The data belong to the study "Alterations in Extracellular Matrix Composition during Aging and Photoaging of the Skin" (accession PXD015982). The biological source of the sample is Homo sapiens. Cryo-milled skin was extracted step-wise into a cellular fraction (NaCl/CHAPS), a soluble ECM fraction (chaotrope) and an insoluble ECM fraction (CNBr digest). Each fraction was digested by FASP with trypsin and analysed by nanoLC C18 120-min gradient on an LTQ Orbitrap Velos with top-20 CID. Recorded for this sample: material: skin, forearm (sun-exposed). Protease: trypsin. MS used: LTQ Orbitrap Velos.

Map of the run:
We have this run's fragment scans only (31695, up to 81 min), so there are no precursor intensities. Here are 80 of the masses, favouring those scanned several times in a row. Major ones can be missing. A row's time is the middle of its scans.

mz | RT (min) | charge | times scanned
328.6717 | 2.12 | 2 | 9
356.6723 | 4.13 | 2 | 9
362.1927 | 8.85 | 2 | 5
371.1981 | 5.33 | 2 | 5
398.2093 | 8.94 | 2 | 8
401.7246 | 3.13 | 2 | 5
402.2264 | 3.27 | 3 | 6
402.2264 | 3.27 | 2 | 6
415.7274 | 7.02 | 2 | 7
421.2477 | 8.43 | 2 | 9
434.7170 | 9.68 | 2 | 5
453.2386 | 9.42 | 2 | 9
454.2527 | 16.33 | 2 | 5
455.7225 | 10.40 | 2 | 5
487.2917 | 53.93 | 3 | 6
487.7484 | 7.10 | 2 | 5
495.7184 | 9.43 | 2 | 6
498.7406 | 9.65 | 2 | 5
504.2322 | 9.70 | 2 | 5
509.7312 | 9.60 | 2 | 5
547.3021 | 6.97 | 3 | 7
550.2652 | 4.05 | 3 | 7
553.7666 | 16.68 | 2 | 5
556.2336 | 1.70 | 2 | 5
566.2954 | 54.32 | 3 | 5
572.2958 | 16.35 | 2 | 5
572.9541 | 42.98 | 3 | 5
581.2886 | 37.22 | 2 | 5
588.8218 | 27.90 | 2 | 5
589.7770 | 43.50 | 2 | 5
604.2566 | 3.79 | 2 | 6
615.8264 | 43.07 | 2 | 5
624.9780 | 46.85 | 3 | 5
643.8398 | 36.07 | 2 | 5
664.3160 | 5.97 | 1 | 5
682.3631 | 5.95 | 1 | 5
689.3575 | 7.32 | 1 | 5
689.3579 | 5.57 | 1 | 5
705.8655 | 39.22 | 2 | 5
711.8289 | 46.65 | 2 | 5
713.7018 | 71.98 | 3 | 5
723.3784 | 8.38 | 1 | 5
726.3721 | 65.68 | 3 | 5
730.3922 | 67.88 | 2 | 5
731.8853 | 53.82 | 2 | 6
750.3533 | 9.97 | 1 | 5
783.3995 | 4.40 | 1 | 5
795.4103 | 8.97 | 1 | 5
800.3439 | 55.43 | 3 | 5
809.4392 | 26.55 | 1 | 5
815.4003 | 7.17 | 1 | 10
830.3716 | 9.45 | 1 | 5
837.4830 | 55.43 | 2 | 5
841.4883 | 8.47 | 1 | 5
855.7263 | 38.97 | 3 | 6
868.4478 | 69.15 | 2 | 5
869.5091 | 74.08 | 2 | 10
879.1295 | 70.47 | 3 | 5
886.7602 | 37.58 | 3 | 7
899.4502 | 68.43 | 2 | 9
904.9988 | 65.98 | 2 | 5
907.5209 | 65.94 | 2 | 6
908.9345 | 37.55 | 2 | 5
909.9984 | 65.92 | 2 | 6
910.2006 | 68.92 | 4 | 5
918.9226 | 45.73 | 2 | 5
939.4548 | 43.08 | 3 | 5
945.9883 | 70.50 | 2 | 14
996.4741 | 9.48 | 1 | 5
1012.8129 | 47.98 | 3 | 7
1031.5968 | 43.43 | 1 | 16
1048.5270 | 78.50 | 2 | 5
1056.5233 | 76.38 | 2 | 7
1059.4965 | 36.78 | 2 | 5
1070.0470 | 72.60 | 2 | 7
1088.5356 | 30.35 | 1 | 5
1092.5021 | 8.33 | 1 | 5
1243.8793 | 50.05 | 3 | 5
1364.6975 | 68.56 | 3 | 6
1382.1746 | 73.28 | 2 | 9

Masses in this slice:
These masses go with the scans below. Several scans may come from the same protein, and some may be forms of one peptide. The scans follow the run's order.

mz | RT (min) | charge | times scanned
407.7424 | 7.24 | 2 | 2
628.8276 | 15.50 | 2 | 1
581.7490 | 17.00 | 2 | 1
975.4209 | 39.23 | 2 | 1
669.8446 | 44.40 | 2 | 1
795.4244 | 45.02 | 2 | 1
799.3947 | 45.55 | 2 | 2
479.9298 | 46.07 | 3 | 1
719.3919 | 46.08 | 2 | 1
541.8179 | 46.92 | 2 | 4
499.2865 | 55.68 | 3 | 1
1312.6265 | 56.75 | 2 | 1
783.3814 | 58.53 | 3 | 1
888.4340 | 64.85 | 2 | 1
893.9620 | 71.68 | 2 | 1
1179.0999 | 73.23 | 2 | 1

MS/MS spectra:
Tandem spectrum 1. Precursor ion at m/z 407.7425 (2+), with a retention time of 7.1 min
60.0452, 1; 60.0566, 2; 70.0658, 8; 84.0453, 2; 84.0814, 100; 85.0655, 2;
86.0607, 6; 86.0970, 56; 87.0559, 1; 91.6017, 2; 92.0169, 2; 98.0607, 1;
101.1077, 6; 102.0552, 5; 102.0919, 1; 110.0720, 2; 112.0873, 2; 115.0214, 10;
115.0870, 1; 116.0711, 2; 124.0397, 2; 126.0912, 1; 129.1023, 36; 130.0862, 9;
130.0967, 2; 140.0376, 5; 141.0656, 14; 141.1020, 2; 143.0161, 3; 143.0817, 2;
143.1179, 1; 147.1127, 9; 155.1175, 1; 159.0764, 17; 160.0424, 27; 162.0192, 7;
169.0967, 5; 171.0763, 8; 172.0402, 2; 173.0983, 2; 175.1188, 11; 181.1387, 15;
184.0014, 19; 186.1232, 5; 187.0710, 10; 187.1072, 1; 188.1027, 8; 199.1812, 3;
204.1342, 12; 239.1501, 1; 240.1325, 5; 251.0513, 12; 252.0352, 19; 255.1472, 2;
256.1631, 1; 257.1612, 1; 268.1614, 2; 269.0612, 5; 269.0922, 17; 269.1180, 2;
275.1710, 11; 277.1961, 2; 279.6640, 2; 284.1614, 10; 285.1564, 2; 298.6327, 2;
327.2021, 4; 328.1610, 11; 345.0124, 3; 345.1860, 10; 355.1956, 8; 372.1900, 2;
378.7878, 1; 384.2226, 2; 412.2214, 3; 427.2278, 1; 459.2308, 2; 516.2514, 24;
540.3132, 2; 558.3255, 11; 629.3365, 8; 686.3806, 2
Peak annotations: immonium P = 70.0658, immonium K-NH3 = 84.0814, immonium L/I = 86.0970, a1 = 101.1077, y1-H2O = 129.1023, y1-NH3 = 130.0862, y1 = 147.1127, b2-NH3 = 169.0967, b2 = 186.1232, y2-NH3 = 187.1072, y2 = 204.1342, b3-H2O = 239.1501, b3-NH3 = 240.1325, b3 = 257.1612, y3 = 275.1710, y6 2+ = 279.6640, int. P[Oxidation]GL = 284.1614, int. AP[Oxidation]GL = 355.1956, int. P[Oxidation]GLAG = 412.2214, b5 = 427.2278, b6 = 540.3132, y6 = 558.3255, y8 = 686.3806
ID: KGAP[Oxidation]GLAGK (moderate)

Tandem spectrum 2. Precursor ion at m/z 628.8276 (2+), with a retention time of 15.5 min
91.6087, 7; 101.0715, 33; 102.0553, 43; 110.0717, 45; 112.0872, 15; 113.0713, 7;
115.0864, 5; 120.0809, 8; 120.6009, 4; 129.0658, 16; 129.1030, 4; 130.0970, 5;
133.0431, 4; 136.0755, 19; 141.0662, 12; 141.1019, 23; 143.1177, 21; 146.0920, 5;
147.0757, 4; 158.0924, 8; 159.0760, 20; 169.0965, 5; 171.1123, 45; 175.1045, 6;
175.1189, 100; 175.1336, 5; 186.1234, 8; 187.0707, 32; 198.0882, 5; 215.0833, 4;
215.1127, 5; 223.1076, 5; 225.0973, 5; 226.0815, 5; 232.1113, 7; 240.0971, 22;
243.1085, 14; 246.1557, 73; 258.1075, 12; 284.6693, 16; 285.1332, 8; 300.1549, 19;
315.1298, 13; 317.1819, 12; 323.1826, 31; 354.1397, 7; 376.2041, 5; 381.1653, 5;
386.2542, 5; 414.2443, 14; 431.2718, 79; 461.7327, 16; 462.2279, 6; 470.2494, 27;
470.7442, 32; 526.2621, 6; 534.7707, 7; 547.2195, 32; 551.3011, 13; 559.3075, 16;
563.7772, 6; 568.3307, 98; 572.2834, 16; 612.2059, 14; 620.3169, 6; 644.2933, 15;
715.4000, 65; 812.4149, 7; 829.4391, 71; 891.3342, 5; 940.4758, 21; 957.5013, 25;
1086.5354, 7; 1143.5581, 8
Peak annotations: immonium Q = 101.0715, immonium E = 102.0553, immonium H = 110.0717, immonium R-NH3 = 112.0872, immonium F = 120.0809, a2 = 143.1177, y1-NH3 = 158.0924, int. GE-CO = 159.0760, b2 = 171.1123, y1 = 175.1189, int. GE = 187.0707, int. QN-CO = 215.1127, int. EQ-H2O = 240.0971, int. QN = 243.1085, y2 = 246.1557, int. EQ = 258.1075, int. FH = 285.1332, b3 = 300.1549, int. GEQ = 315.1298, int. HK[Carbamidomethyl] = 323.1826, y3-NH3 = 414.2443, y3 = 431.2718, int. FHK[Carbamidomethyl] = 470.2494, y7-NH3 2+ = 470.7442, y8-H2O 2+ = 534.7707, y4-NH3 = 551.3011, y9-NH3 2+ = 563.7772, y4 = 568.3307, y9 2+ = 572.2834, precursor-NH3 2+ = 620.3169, y5 = 715.4000, y6-NH3 = 812.4149, y6 = 829.4391, y7-NH3 = 940.4758, y7 = 957.5013, y8 = 1086.5354, y9 = 1143.5581
ID: LGEQNFHK[Carbamidomethyl]AR (moderate)

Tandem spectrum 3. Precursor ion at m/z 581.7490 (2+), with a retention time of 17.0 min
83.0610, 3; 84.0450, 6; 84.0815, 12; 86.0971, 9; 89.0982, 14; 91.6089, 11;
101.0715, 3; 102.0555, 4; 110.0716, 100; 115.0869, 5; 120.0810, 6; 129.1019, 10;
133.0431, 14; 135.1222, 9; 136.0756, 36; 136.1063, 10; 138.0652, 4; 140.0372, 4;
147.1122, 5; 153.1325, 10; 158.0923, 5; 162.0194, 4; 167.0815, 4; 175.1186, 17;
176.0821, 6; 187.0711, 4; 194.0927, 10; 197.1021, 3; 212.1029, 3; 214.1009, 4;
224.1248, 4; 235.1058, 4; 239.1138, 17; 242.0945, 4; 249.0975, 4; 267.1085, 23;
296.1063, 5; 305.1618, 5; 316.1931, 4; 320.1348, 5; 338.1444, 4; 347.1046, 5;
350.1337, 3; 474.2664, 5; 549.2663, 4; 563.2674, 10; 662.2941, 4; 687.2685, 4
Peak annotations: immonium E-H2O = 84.0450, immonium E = 102.0555, immonium H = 110.0716, immonium C(cam) = 133.0431, y1-H2O = 135.1222, immonium Y = 136.0756, y1-NH3 = 136.1063, y1 = 153.1325, int. GE = 187.0711, int. AY = 235.1058, a2 = 239.1138, b2-H2O = 249.0975, b2 = 267.1085, y2 = 316.1931, b3-H2O = 320.1348, b3 = 338.1444, int. YGE = 350.1337, y5 = 662.2941, b6 = 687.2685
ID: HEAYGEC[Carbamidomethyl]YK[Label:13C(6)] (very strong)

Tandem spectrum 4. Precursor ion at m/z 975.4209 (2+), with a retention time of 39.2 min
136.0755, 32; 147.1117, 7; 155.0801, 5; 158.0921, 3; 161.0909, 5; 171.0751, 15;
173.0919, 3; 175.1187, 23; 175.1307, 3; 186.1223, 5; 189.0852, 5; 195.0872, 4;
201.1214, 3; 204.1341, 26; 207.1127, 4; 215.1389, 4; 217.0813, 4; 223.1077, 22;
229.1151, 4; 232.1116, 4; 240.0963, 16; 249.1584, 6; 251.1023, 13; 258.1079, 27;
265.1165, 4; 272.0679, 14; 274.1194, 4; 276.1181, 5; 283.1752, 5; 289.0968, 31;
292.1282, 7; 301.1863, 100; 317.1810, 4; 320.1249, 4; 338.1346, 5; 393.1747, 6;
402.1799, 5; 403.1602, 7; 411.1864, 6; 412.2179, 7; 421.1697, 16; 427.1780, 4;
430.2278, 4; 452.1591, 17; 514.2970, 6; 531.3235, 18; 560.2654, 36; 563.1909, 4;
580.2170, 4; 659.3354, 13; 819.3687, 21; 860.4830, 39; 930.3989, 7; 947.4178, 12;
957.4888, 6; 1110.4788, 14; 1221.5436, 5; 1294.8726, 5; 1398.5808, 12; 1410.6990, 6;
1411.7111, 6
Peak annotations: no ion series assigned
ID: none found

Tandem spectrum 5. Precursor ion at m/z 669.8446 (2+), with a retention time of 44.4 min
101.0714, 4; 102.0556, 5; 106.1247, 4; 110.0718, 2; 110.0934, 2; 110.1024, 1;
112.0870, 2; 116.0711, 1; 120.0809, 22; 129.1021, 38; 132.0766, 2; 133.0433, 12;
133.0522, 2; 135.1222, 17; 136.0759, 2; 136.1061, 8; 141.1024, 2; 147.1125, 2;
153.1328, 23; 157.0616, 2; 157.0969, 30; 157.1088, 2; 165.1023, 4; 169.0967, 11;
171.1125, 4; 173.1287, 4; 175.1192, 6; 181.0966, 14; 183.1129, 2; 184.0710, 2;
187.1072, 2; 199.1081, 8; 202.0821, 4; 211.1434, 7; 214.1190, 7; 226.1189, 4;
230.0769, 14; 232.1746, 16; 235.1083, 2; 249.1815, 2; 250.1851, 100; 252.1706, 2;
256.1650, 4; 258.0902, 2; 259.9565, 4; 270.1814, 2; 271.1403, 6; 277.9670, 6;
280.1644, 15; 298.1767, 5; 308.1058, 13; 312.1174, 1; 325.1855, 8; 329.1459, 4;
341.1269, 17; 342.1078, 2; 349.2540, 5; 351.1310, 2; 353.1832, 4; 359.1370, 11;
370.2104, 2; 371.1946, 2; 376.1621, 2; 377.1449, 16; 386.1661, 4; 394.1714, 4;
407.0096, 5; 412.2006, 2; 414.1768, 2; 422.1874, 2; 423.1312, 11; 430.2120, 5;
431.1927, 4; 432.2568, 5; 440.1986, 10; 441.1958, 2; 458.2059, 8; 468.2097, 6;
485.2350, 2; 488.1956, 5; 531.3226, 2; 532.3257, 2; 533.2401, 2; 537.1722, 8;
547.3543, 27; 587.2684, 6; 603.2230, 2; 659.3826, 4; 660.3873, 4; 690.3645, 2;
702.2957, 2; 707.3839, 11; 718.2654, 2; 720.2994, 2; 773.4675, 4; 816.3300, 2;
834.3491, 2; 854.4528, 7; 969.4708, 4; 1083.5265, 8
Peak annotations: immonium F = 120.0809, a2 = 129.1021, immonium C(cam) = 133.0433, y1-H2O = 135.1222, y1-NH3 = 136.1061, y1 = 153.1328, b2 = 157.0969, int. PT-CO = 171.1125, int. PT-H2O = 181.0966, int. PT = 199.1081, int. ND-CO = 202.0821, int. VN = 214.1190, int. ND = 230.0769, y2-H2O = 232.1746, y2 = 250.1851, b3 = 256.1650, int. C[Carbamidomethyl]P = 258.0902, int. GVN = 271.1403, int. PTV-H2O = 280.1644, int. PTV = 298.1767, int. FC[Carbamidomethyl] = 308.1058, int. VND = 329.1459, int. C[Carbamidomethyl]PT-H2O = 341.1269, y3 = 349.2540, b4-NH3 = 353.1832, int. C[Carbamidomethyl]PT = 359.1370, b4 = 370.2104, int. NDF = 377.1449, int. GVND = 386.1661, int. DFC[Carbamidomethyl] = 423.1312, int. C[Carbamidomethyl]PTV = 458.2059, b5-NH3 = 468.2097, b5 = 485.2350, int. NDFC[Carbamidomethyl] = 537.1722, y5 = 547.3543, y6-NH3 = 690.3645, y6 = 707.3839, y7 = 854.4528, y8 = 969.4708, y9 = 1083.5265
ID: VGVNDFC[Carbamidomethyl]PTVPK[Label:13C(6)] (very strong)

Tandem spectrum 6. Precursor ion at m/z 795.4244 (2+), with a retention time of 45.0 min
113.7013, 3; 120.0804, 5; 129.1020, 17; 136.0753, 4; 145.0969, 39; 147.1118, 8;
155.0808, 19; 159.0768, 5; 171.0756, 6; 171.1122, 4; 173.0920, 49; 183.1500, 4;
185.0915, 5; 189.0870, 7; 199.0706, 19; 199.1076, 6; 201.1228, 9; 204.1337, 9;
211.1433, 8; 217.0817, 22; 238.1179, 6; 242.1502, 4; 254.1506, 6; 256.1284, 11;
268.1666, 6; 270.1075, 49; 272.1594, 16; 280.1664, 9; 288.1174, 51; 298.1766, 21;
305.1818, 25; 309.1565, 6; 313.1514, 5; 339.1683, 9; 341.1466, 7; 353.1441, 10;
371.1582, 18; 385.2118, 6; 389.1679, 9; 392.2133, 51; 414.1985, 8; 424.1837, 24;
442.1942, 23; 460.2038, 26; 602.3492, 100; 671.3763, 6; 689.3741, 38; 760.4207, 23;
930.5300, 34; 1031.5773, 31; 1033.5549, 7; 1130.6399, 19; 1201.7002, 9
Peak annotations: y1-H2O = 129.1020, a2 = 145.0969, y1 = 147.1118, b2-H2O = 155.0808, int. TG = 159.0768, int. ST-H2O = 171.0756, int. AV = 171.1122, b2 = 173.0920, int. PL-CO = 183.1500, int. SP = 185.0915, int. ST = 189.0870, int. DT-H2O = 199.0706, int. VT = 201.1228, y2 = 204.1337, int. PL = 211.1433, int. DT = 217.0817, int. ASP-H2O = 238.1179, int. GLA = 242.1502, int. TAV-H2O = 254.1506, int. ASP = 256.1284, b3-H2O = 270.1075, int. TAV = 272.1594, int. SPL-H2O = 280.1664, b3 = 288.1174, int. SPL = 298.1766, y3 = 305.1818, b4-H2O = 371.1582, b4 = 389.1679, y4 = 392.2133, b5-H2O = 442.1942, b5 = 460.2038, y6 = 602.3492, y7-H2O = 671.3763, y7 = 689.3741, y8 = 760.4207, y10 = 930.5300, y11 = 1031.5773, y12 = 1130.6399
ID: TADTAVTGLASPLSTGK (very strong)

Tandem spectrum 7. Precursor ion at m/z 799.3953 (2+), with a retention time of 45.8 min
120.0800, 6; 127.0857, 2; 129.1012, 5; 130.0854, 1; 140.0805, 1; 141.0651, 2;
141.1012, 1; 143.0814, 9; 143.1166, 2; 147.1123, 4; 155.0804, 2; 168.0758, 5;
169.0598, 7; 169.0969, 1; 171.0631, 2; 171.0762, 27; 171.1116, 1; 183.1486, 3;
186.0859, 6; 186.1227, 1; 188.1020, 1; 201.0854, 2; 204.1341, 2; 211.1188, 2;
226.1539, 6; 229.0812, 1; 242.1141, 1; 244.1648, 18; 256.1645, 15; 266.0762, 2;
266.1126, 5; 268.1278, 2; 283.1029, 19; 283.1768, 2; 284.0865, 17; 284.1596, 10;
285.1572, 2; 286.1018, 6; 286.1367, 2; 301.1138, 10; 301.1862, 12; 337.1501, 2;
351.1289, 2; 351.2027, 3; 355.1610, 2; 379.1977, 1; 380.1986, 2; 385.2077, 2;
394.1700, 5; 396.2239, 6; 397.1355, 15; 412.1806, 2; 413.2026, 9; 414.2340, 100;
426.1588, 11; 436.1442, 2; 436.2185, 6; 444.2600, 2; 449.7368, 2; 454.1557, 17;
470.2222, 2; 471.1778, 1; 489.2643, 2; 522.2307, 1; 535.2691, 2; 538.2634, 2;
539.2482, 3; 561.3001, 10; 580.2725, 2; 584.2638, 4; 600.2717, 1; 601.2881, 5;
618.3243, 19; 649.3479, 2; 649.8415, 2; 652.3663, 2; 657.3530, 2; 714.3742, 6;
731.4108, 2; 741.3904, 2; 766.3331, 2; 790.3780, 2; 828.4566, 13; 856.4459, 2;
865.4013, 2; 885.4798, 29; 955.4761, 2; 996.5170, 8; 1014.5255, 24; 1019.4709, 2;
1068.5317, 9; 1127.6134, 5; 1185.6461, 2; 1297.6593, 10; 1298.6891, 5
Peak annotations: immonium F = 120.0800, int. GP-CO = 127.0857, y1-H2O = 129.1012, y1-NH3 = 130.0854, int. P[Oxidation]G-CO = 143.0814, int. GI-CO = 143.1166, y1 = 147.1123, int. GP = 155.0804, b2-H2O = 168.0758, b2-NH3 = 169.0598, int. P[Oxidation]G = 171.0762, int. GI = 171.1116, b2 = 186.0859, int. DP[Oxidation]-CO = 201.0854, y2-H2O = 226.1539, int. DP[Oxidation] = 229.0812, y2 = 244.1648, int. P[Oxidation]GP = 268.1278, b3-H2O = 283.1029, y3-H2O = 283.1768, b3-NH3 = 284.0865, y3-NH3 = 284.1596, int. GDP[Oxidation] = 286.1018, b3 = 301.1138, y3 = 301.1862, y4-H2O = 396.2239, b4-NH3 = 397.1355, int. P[Oxidation]GIE = 413.2026, y4 = 414.2340, b5-NH3 = 454.1557, int. P[Oxidation]GIEG = 470.2222, b5 = 471.1778, y5 = 561.3001, b6 = 584.2638, y6-NH3 = 601.2881, y6 = 618.3243, y13 2+ = 649.3479, y7-NH3 = 714.3742, y7 = 731.4108, precursor-H2O 2+ = 790.3780, y8 = 828.4566, y9 = 885.4798, y10-H2O = 996.5170, y10 = 1014.5255, b11-H2O = 1019.4709, y11 = 1127.6134, y13 = 1297.6593
ID: QGDP[Oxidation]GIEGPIGFP[Oxidation]GPK (moderate)

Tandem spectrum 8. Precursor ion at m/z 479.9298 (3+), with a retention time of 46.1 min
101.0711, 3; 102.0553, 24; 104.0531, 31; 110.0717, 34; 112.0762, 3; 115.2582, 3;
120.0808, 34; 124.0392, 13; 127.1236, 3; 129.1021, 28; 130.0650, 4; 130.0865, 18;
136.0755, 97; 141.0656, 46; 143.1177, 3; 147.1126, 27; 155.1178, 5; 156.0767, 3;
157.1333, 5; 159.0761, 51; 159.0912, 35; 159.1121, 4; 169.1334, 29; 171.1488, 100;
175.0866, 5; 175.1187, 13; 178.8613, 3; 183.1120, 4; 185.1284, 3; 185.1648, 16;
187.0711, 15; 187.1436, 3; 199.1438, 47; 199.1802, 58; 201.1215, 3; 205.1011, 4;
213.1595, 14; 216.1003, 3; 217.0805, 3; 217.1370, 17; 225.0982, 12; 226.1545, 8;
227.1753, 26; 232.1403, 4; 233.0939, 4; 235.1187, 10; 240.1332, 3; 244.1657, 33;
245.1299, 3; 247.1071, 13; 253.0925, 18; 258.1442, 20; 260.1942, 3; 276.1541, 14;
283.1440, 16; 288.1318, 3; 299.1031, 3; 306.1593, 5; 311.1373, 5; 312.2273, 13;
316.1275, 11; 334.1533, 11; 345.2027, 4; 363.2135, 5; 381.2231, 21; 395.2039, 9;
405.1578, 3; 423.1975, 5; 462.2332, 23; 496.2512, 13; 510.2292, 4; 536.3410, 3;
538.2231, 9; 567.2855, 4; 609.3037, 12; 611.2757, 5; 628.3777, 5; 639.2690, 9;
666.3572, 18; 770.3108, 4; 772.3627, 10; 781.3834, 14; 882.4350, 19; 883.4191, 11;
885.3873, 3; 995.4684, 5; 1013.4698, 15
Peak annotations: immonium M = 104.0531, immonium H = 110.0717, y1-H2O = 129.1021, y1-NH3 = 130.0865, y1 = 147.1126, a2 = 171.1488, b2 = 199.1438, y2-H2O = 226.1545, y2 = 244.1657, b3 = 312.2273, y3-H2O = 363.2135, y3 = 381.2231, int. GIDH = 423.1975, y4 = 496.2512, y6 = 666.3572, y7 = 781.3834, y8 = 882.4350, y9-H2O = 995.4684, y9 = 1013.4698
ID: VVLLMTDGIDHPK (very strong)

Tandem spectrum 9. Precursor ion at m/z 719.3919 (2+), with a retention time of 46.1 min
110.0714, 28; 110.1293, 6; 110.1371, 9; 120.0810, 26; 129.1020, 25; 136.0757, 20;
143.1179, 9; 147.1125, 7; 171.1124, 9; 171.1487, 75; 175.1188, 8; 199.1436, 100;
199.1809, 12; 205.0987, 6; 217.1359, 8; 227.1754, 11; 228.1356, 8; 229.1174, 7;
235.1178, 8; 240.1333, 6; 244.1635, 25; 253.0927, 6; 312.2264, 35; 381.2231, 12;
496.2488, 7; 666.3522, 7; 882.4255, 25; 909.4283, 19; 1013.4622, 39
The same neutral mass as scan 8, at another charge and at about the same time. Recurring here: scan 8's b3, y1, y2, y3, y4, y6, y8 and y9.
Peak annotations: immonium H = 110.0714, y1-H2O = 129.1020, int. GI-CO = 143.1179, y1 = 147.1125, int. GI = 171.1124, a2 = 171.1487, b2 = 199.1436, int. LL-CO = 199.1809, int. LL = 227.1754, int. ID = 229.1174, int. HP = 235.1178, y2 = 244.1635, int. DH = 253.0927, b3 = 312.2264, y3 = 381.2231, y4 = 496.2488, y6 = 666.3522, y8 = 882.4255, y9 = 1013.4622
ID: VVLLMTDGIDHPK (very strong)

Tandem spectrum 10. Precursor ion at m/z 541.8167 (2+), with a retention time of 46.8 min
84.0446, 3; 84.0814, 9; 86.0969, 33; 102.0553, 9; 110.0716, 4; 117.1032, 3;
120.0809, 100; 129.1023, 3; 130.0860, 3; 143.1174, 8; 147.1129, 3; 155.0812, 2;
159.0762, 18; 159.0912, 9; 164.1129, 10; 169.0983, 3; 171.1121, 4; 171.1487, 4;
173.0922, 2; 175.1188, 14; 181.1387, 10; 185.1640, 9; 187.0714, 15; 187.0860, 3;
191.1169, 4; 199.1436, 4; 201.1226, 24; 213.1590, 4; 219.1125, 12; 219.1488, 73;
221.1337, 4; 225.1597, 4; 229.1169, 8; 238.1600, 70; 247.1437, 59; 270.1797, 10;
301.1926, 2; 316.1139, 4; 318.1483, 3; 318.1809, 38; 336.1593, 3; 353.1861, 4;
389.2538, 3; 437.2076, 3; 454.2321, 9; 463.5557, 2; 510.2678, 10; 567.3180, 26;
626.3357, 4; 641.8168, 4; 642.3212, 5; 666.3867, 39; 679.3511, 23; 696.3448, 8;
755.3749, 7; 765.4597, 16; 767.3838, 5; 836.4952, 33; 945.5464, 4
Peak annotations: immonium L/I = 86.0969, immonium F = 120.0809, int. AV-CO = 143.1174, y1-NH3 = 164.1129, int. AV = 171.1121, int. VV-CO = 171.1487, y1 = 181.1387, int. VI-CO = 185.1640, int. FA-CO = 191.1169, int. VV = 199.1436, int. VI = 213.1590, int. FA = 219.1125, a2 = 219.1488, y2-NH3 = 221.1337, y2 = 238.1600, b2 = 247.1437, int. AVV = 270.1797, b3 = 318.1809, y3-NH3 = 336.1593, y3 = 353.1861, y4-NH3 = 437.2076, y4 = 454.2321, y5 = 567.3180, y6 = 666.3867, y7 = 765.4597, y8 = 836.4952
ID: VFAVVITDGR[Label:13C(6)] (very strong)

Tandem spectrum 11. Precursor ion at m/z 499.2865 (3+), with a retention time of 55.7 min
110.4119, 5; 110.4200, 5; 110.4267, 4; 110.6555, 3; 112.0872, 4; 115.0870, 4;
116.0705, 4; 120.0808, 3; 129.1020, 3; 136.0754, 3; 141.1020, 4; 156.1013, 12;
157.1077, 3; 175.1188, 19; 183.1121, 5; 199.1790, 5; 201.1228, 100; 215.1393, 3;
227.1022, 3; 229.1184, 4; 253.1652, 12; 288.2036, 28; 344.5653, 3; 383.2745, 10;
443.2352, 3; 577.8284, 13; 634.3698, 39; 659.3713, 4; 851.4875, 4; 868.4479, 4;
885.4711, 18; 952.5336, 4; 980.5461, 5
Peak annotations: immonium R-NH3 = 112.0872, y1-H2O = 157.1077, y1 = 175.1188, a2 = 201.1228, int. PE = 227.1022, b2 = 229.1184, y2 = 288.2036, int. LLR = 383.2745, y7 2+ = 443.2352, y9 2+ = 577.8284, y10 2+ = 634.3698, y5 = 659.3713, y7-NH3 = 868.4479, y7 = 885.4711
ID: DILLRPELEELR (very strong)

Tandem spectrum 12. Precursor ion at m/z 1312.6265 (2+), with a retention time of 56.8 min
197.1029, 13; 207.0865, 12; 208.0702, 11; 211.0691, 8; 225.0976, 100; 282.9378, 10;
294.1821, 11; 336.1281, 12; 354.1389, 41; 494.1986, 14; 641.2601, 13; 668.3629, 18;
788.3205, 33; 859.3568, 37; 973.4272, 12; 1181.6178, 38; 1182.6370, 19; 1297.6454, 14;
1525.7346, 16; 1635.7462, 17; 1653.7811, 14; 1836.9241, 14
Peak annotations: a2 = 197.1029, b2-H2O = 207.0865, b2 = 225.0976, y2 = 294.1821, b3-H2O = 336.1281, b3 = 354.1389, b5-H2O = 494.1986, b6-H2O = 641.2601, y6 = 668.3629, b7 = 788.3205, b8 = 859.3568, y10 = 1181.6178, y16 = 1836.9241
ID: SHEGTFEAIQLDDERIDSLSSFK (strong)

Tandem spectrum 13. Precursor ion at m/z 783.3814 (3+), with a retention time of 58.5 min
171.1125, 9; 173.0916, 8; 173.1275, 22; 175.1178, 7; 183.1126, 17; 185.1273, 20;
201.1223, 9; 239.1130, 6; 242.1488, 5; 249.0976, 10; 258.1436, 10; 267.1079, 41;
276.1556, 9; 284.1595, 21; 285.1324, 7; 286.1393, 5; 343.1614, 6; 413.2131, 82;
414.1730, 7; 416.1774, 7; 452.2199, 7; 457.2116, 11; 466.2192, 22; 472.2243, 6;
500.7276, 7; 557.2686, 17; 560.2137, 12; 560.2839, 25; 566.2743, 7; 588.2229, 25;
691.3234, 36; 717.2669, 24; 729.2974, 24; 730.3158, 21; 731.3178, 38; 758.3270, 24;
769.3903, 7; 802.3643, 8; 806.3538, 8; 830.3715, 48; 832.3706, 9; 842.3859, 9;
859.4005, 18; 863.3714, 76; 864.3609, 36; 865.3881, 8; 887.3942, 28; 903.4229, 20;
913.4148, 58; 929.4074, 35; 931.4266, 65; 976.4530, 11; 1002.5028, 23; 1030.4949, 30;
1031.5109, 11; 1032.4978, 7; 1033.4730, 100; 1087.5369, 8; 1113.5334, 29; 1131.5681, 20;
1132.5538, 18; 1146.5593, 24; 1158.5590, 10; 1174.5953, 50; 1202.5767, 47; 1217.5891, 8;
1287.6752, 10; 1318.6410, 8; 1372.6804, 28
Peak annotations: int. IG = 171.1125, int. TA = 173.0916, int. VT-CO = 173.1275, int. VT-H2O = 183.1126, b2 = 185.1273, int. VT = 201.1223, int. HE-CO = 239.1130, int. AIG = 242.1488, int. HE-H2O = 249.0976, y2-H2O = 258.1436, int. HE = 267.1079, y2 = 276.1556, int. FH = 285.1324, int. IGD = 286.1393, int. GIGD = 343.1614, y3 = 413.2131, int. FHE = 414.1730, int. MFH = 416.1774, b8-H2O 2+ = 457.2116, b8 2+ = 466.2192, b10-H2O 2+ = 557.2686, y4 = 560.2839, b10 2+ = 566.2743, y5 = 691.3234, b6 = 731.3178, y6 = 806.3538, b7 = 830.3715, y7 = 863.3714, b8-H2O = 913.4148, b8 = 931.4266, y8 = 976.4530, y18 2+ = 1002.5028, b9 = 1030.4949, y9 = 1033.4730, b10-H2O = 1113.5334, y10 = 1146.5593, b11 = 1202.5767, y11 = 1217.5891, y12 = 1318.6410, b13 = 1372.6804
ID: ALC[Carbamidomethyl]DRDVTVTAIGIGDMFHEK (very strong)

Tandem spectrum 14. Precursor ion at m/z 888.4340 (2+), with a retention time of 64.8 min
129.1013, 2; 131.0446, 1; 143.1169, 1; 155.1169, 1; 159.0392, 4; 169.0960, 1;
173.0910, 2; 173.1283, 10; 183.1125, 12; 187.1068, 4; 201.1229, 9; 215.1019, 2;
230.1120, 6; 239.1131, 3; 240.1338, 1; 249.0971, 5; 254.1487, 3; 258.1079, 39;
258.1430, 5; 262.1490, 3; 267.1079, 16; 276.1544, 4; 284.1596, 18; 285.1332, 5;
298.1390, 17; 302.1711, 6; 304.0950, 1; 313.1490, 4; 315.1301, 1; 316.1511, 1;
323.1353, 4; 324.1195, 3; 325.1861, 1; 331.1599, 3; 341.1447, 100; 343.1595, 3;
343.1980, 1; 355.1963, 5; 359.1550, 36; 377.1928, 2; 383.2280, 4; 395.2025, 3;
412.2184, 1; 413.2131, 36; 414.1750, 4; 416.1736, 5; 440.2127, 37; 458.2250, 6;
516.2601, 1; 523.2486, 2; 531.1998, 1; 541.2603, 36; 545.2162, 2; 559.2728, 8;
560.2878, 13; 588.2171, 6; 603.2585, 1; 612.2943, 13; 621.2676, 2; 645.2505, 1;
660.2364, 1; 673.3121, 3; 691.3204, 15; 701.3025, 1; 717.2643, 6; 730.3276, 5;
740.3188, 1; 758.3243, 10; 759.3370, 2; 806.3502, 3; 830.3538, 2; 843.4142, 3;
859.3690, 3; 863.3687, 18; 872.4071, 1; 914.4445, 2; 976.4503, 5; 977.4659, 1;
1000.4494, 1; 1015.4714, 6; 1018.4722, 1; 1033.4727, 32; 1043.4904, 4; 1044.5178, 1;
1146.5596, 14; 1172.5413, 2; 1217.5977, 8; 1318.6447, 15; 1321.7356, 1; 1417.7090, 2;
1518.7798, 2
Relative to scan 13, this peptide measures about 572.27 Da lighter. Recurring here: that scan's y5, y6, y7, y8, y9, y10, y11 and y12. Shifted by that mass: that scan's b7 to 258.1079 (b2 here), b8 to 359.1550 (b3 here), b9 to 458.2250 (b4 here).
Peak annotations: y1-H2O = 129.1013, a1 = 131.0446, b1 = 159.0392, int. TA = 173.0910, int. VT-CO = 173.1283, int. VT-H2O = 183.1125, int. VT = 201.1229, a2 = 230.1120, int. HE-CO = 239.1131, int. HE-H2O = 249.0971, b2 = 258.1079, y2-H2O = 258.1430, int. HE = 267.1079, y2 = 276.1544, int. TVT-H2O = 284.1596, int. FH = 285.1332, int. TVT = 302.1711, int. GDM = 304.0950, a3 = 331.1599, b3-H2O = 341.1447, int. GIGD = 343.1595, int. TAIG = 343.1980, b3 = 359.1550, y3-H2O = 395.2025, y3 = 413.2131, int. FHE = 414.1750, int. MFH = 416.1736, b4-H2O = 440.2127, b4 = 458.2250, int. DMFH = 531.1998, b5-H2O = 541.2603, int. MFHE = 545.2162, b5 = 559.2728, y4 = 560.2878, b6-H2O = 612.2943, y5-H2O = 673.3121, y5 = 691.3204, y6 = 806.3502, y7 = 863.3687, y8 = 976.4503, y9-H2O = 1015.4714, y9 = 1033.4727, y10 = 1146.5596, y11 = 1217.5977, y12 = 1318.6447, y13 = 1417.7090
ID: [Carbamyl]-DVTVTAIGIGDMFHEK (strong)

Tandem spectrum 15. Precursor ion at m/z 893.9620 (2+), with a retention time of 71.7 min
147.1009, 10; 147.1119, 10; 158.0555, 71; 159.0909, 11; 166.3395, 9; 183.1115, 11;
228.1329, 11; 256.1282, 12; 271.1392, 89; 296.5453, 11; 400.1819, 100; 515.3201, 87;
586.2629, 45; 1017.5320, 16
Peak annotations: y1 = 147.1119, b1 = 158.0555, immonium W = 159.0909, int. PSA = 256.1282, b2 = 271.1392, b3 = 400.1819, y5 = 515.3201, b4 = 586.2629, y10 = 1017.5320
ID: [Carbamyl]-NLEWIAGGTWTPSALK (weak)

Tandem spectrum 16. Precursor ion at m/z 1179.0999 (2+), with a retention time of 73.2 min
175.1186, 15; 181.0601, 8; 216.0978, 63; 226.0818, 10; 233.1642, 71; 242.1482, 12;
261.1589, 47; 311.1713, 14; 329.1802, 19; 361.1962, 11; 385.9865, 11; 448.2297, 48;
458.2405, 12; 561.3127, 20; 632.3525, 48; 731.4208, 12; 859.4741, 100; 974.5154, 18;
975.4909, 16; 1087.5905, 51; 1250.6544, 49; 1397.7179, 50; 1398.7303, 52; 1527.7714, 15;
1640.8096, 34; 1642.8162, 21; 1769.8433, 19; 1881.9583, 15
Peak annotations: y1 = 175.1186, int. SQ = 216.0978, a2 = 233.1642, int. QL = 242.1482, b2 = 261.1589, int. ISQ-H2O = 311.1713, int. ISQ = 329.1802, y2 = 361.1962, y3 = 448.2297, b4-H2O = 458.2405, y4 = 561.3127, y5 = 632.3525, y6 = 731.4208, y7 = 859.4741, y8 = 974.5154, y9 = 1087.5905, y10 = 1250.6544, y11 = 1397.7179, y11 isotope = 1398.7303, y13 = 1640.8096, y15 = 1881.9583
ID: FISQLQNEFYLDQVALSWR (very strong)

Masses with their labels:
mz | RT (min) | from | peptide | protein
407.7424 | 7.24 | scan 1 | KGAP[Oxidation]GLAGK (uncertain) | COL6A2, if the peptide is right
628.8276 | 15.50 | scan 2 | LGEQNFHK[Carbamidomethyl]AR (uncertain) | COL6A2, if the peptide is right
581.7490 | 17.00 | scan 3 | HEAYGEC[Carbamidomethyl]YK[Label:13C(6)] | COL6A2
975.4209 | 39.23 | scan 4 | unknown | -
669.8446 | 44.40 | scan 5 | VGVNDFC[Carbamidomethyl]PTVPK[Label:13C(6)] | ASPN
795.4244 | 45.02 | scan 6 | TADTAVTGLASPLSTGK | COL15A1
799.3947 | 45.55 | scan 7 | QGDP[Oxidation]GIEGPIGFP[Oxidation]GPK (uncertain) | COL6A2, if the peptide is right
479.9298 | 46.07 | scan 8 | VVLLMTDGIDHPK | COL28A1
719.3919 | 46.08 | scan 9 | VVLLMTDGIDHPK | COL28A1
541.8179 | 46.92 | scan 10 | VFAVVITDGR[Label:13C(6)] | COL6A2
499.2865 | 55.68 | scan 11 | DILLRPELEELR | CYB5R3
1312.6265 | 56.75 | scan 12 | SHEGTFEAIQLDDERIDSLSSFK | COL6A2
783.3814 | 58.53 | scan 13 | ALC[Carbamidomethyl]DRDVTVTAIGIGDMFHEK | COL6A2
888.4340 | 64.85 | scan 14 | [Carbamyl]-DVTVTAIGIGDMFHEK | COL6A2
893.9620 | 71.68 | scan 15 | [Carbamyl]-NLEWIAGGTWTPSALK (only a guess) | COL6A2, if the peptide is right
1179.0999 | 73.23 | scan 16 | FISQLQNEFYLDQVALSWR | COL6A2

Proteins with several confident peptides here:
- Scans 3, 10, 12, 13, 14 and 16: 6 peptides of Collagen alpha-2(VI) chain (COL6A2, P12110). These scans cover residues 77-95, 240-248, 666-688, 725-734 and 746-766 of its 1019 residues. Scans 1, 2, 7 and 15 may belong here too.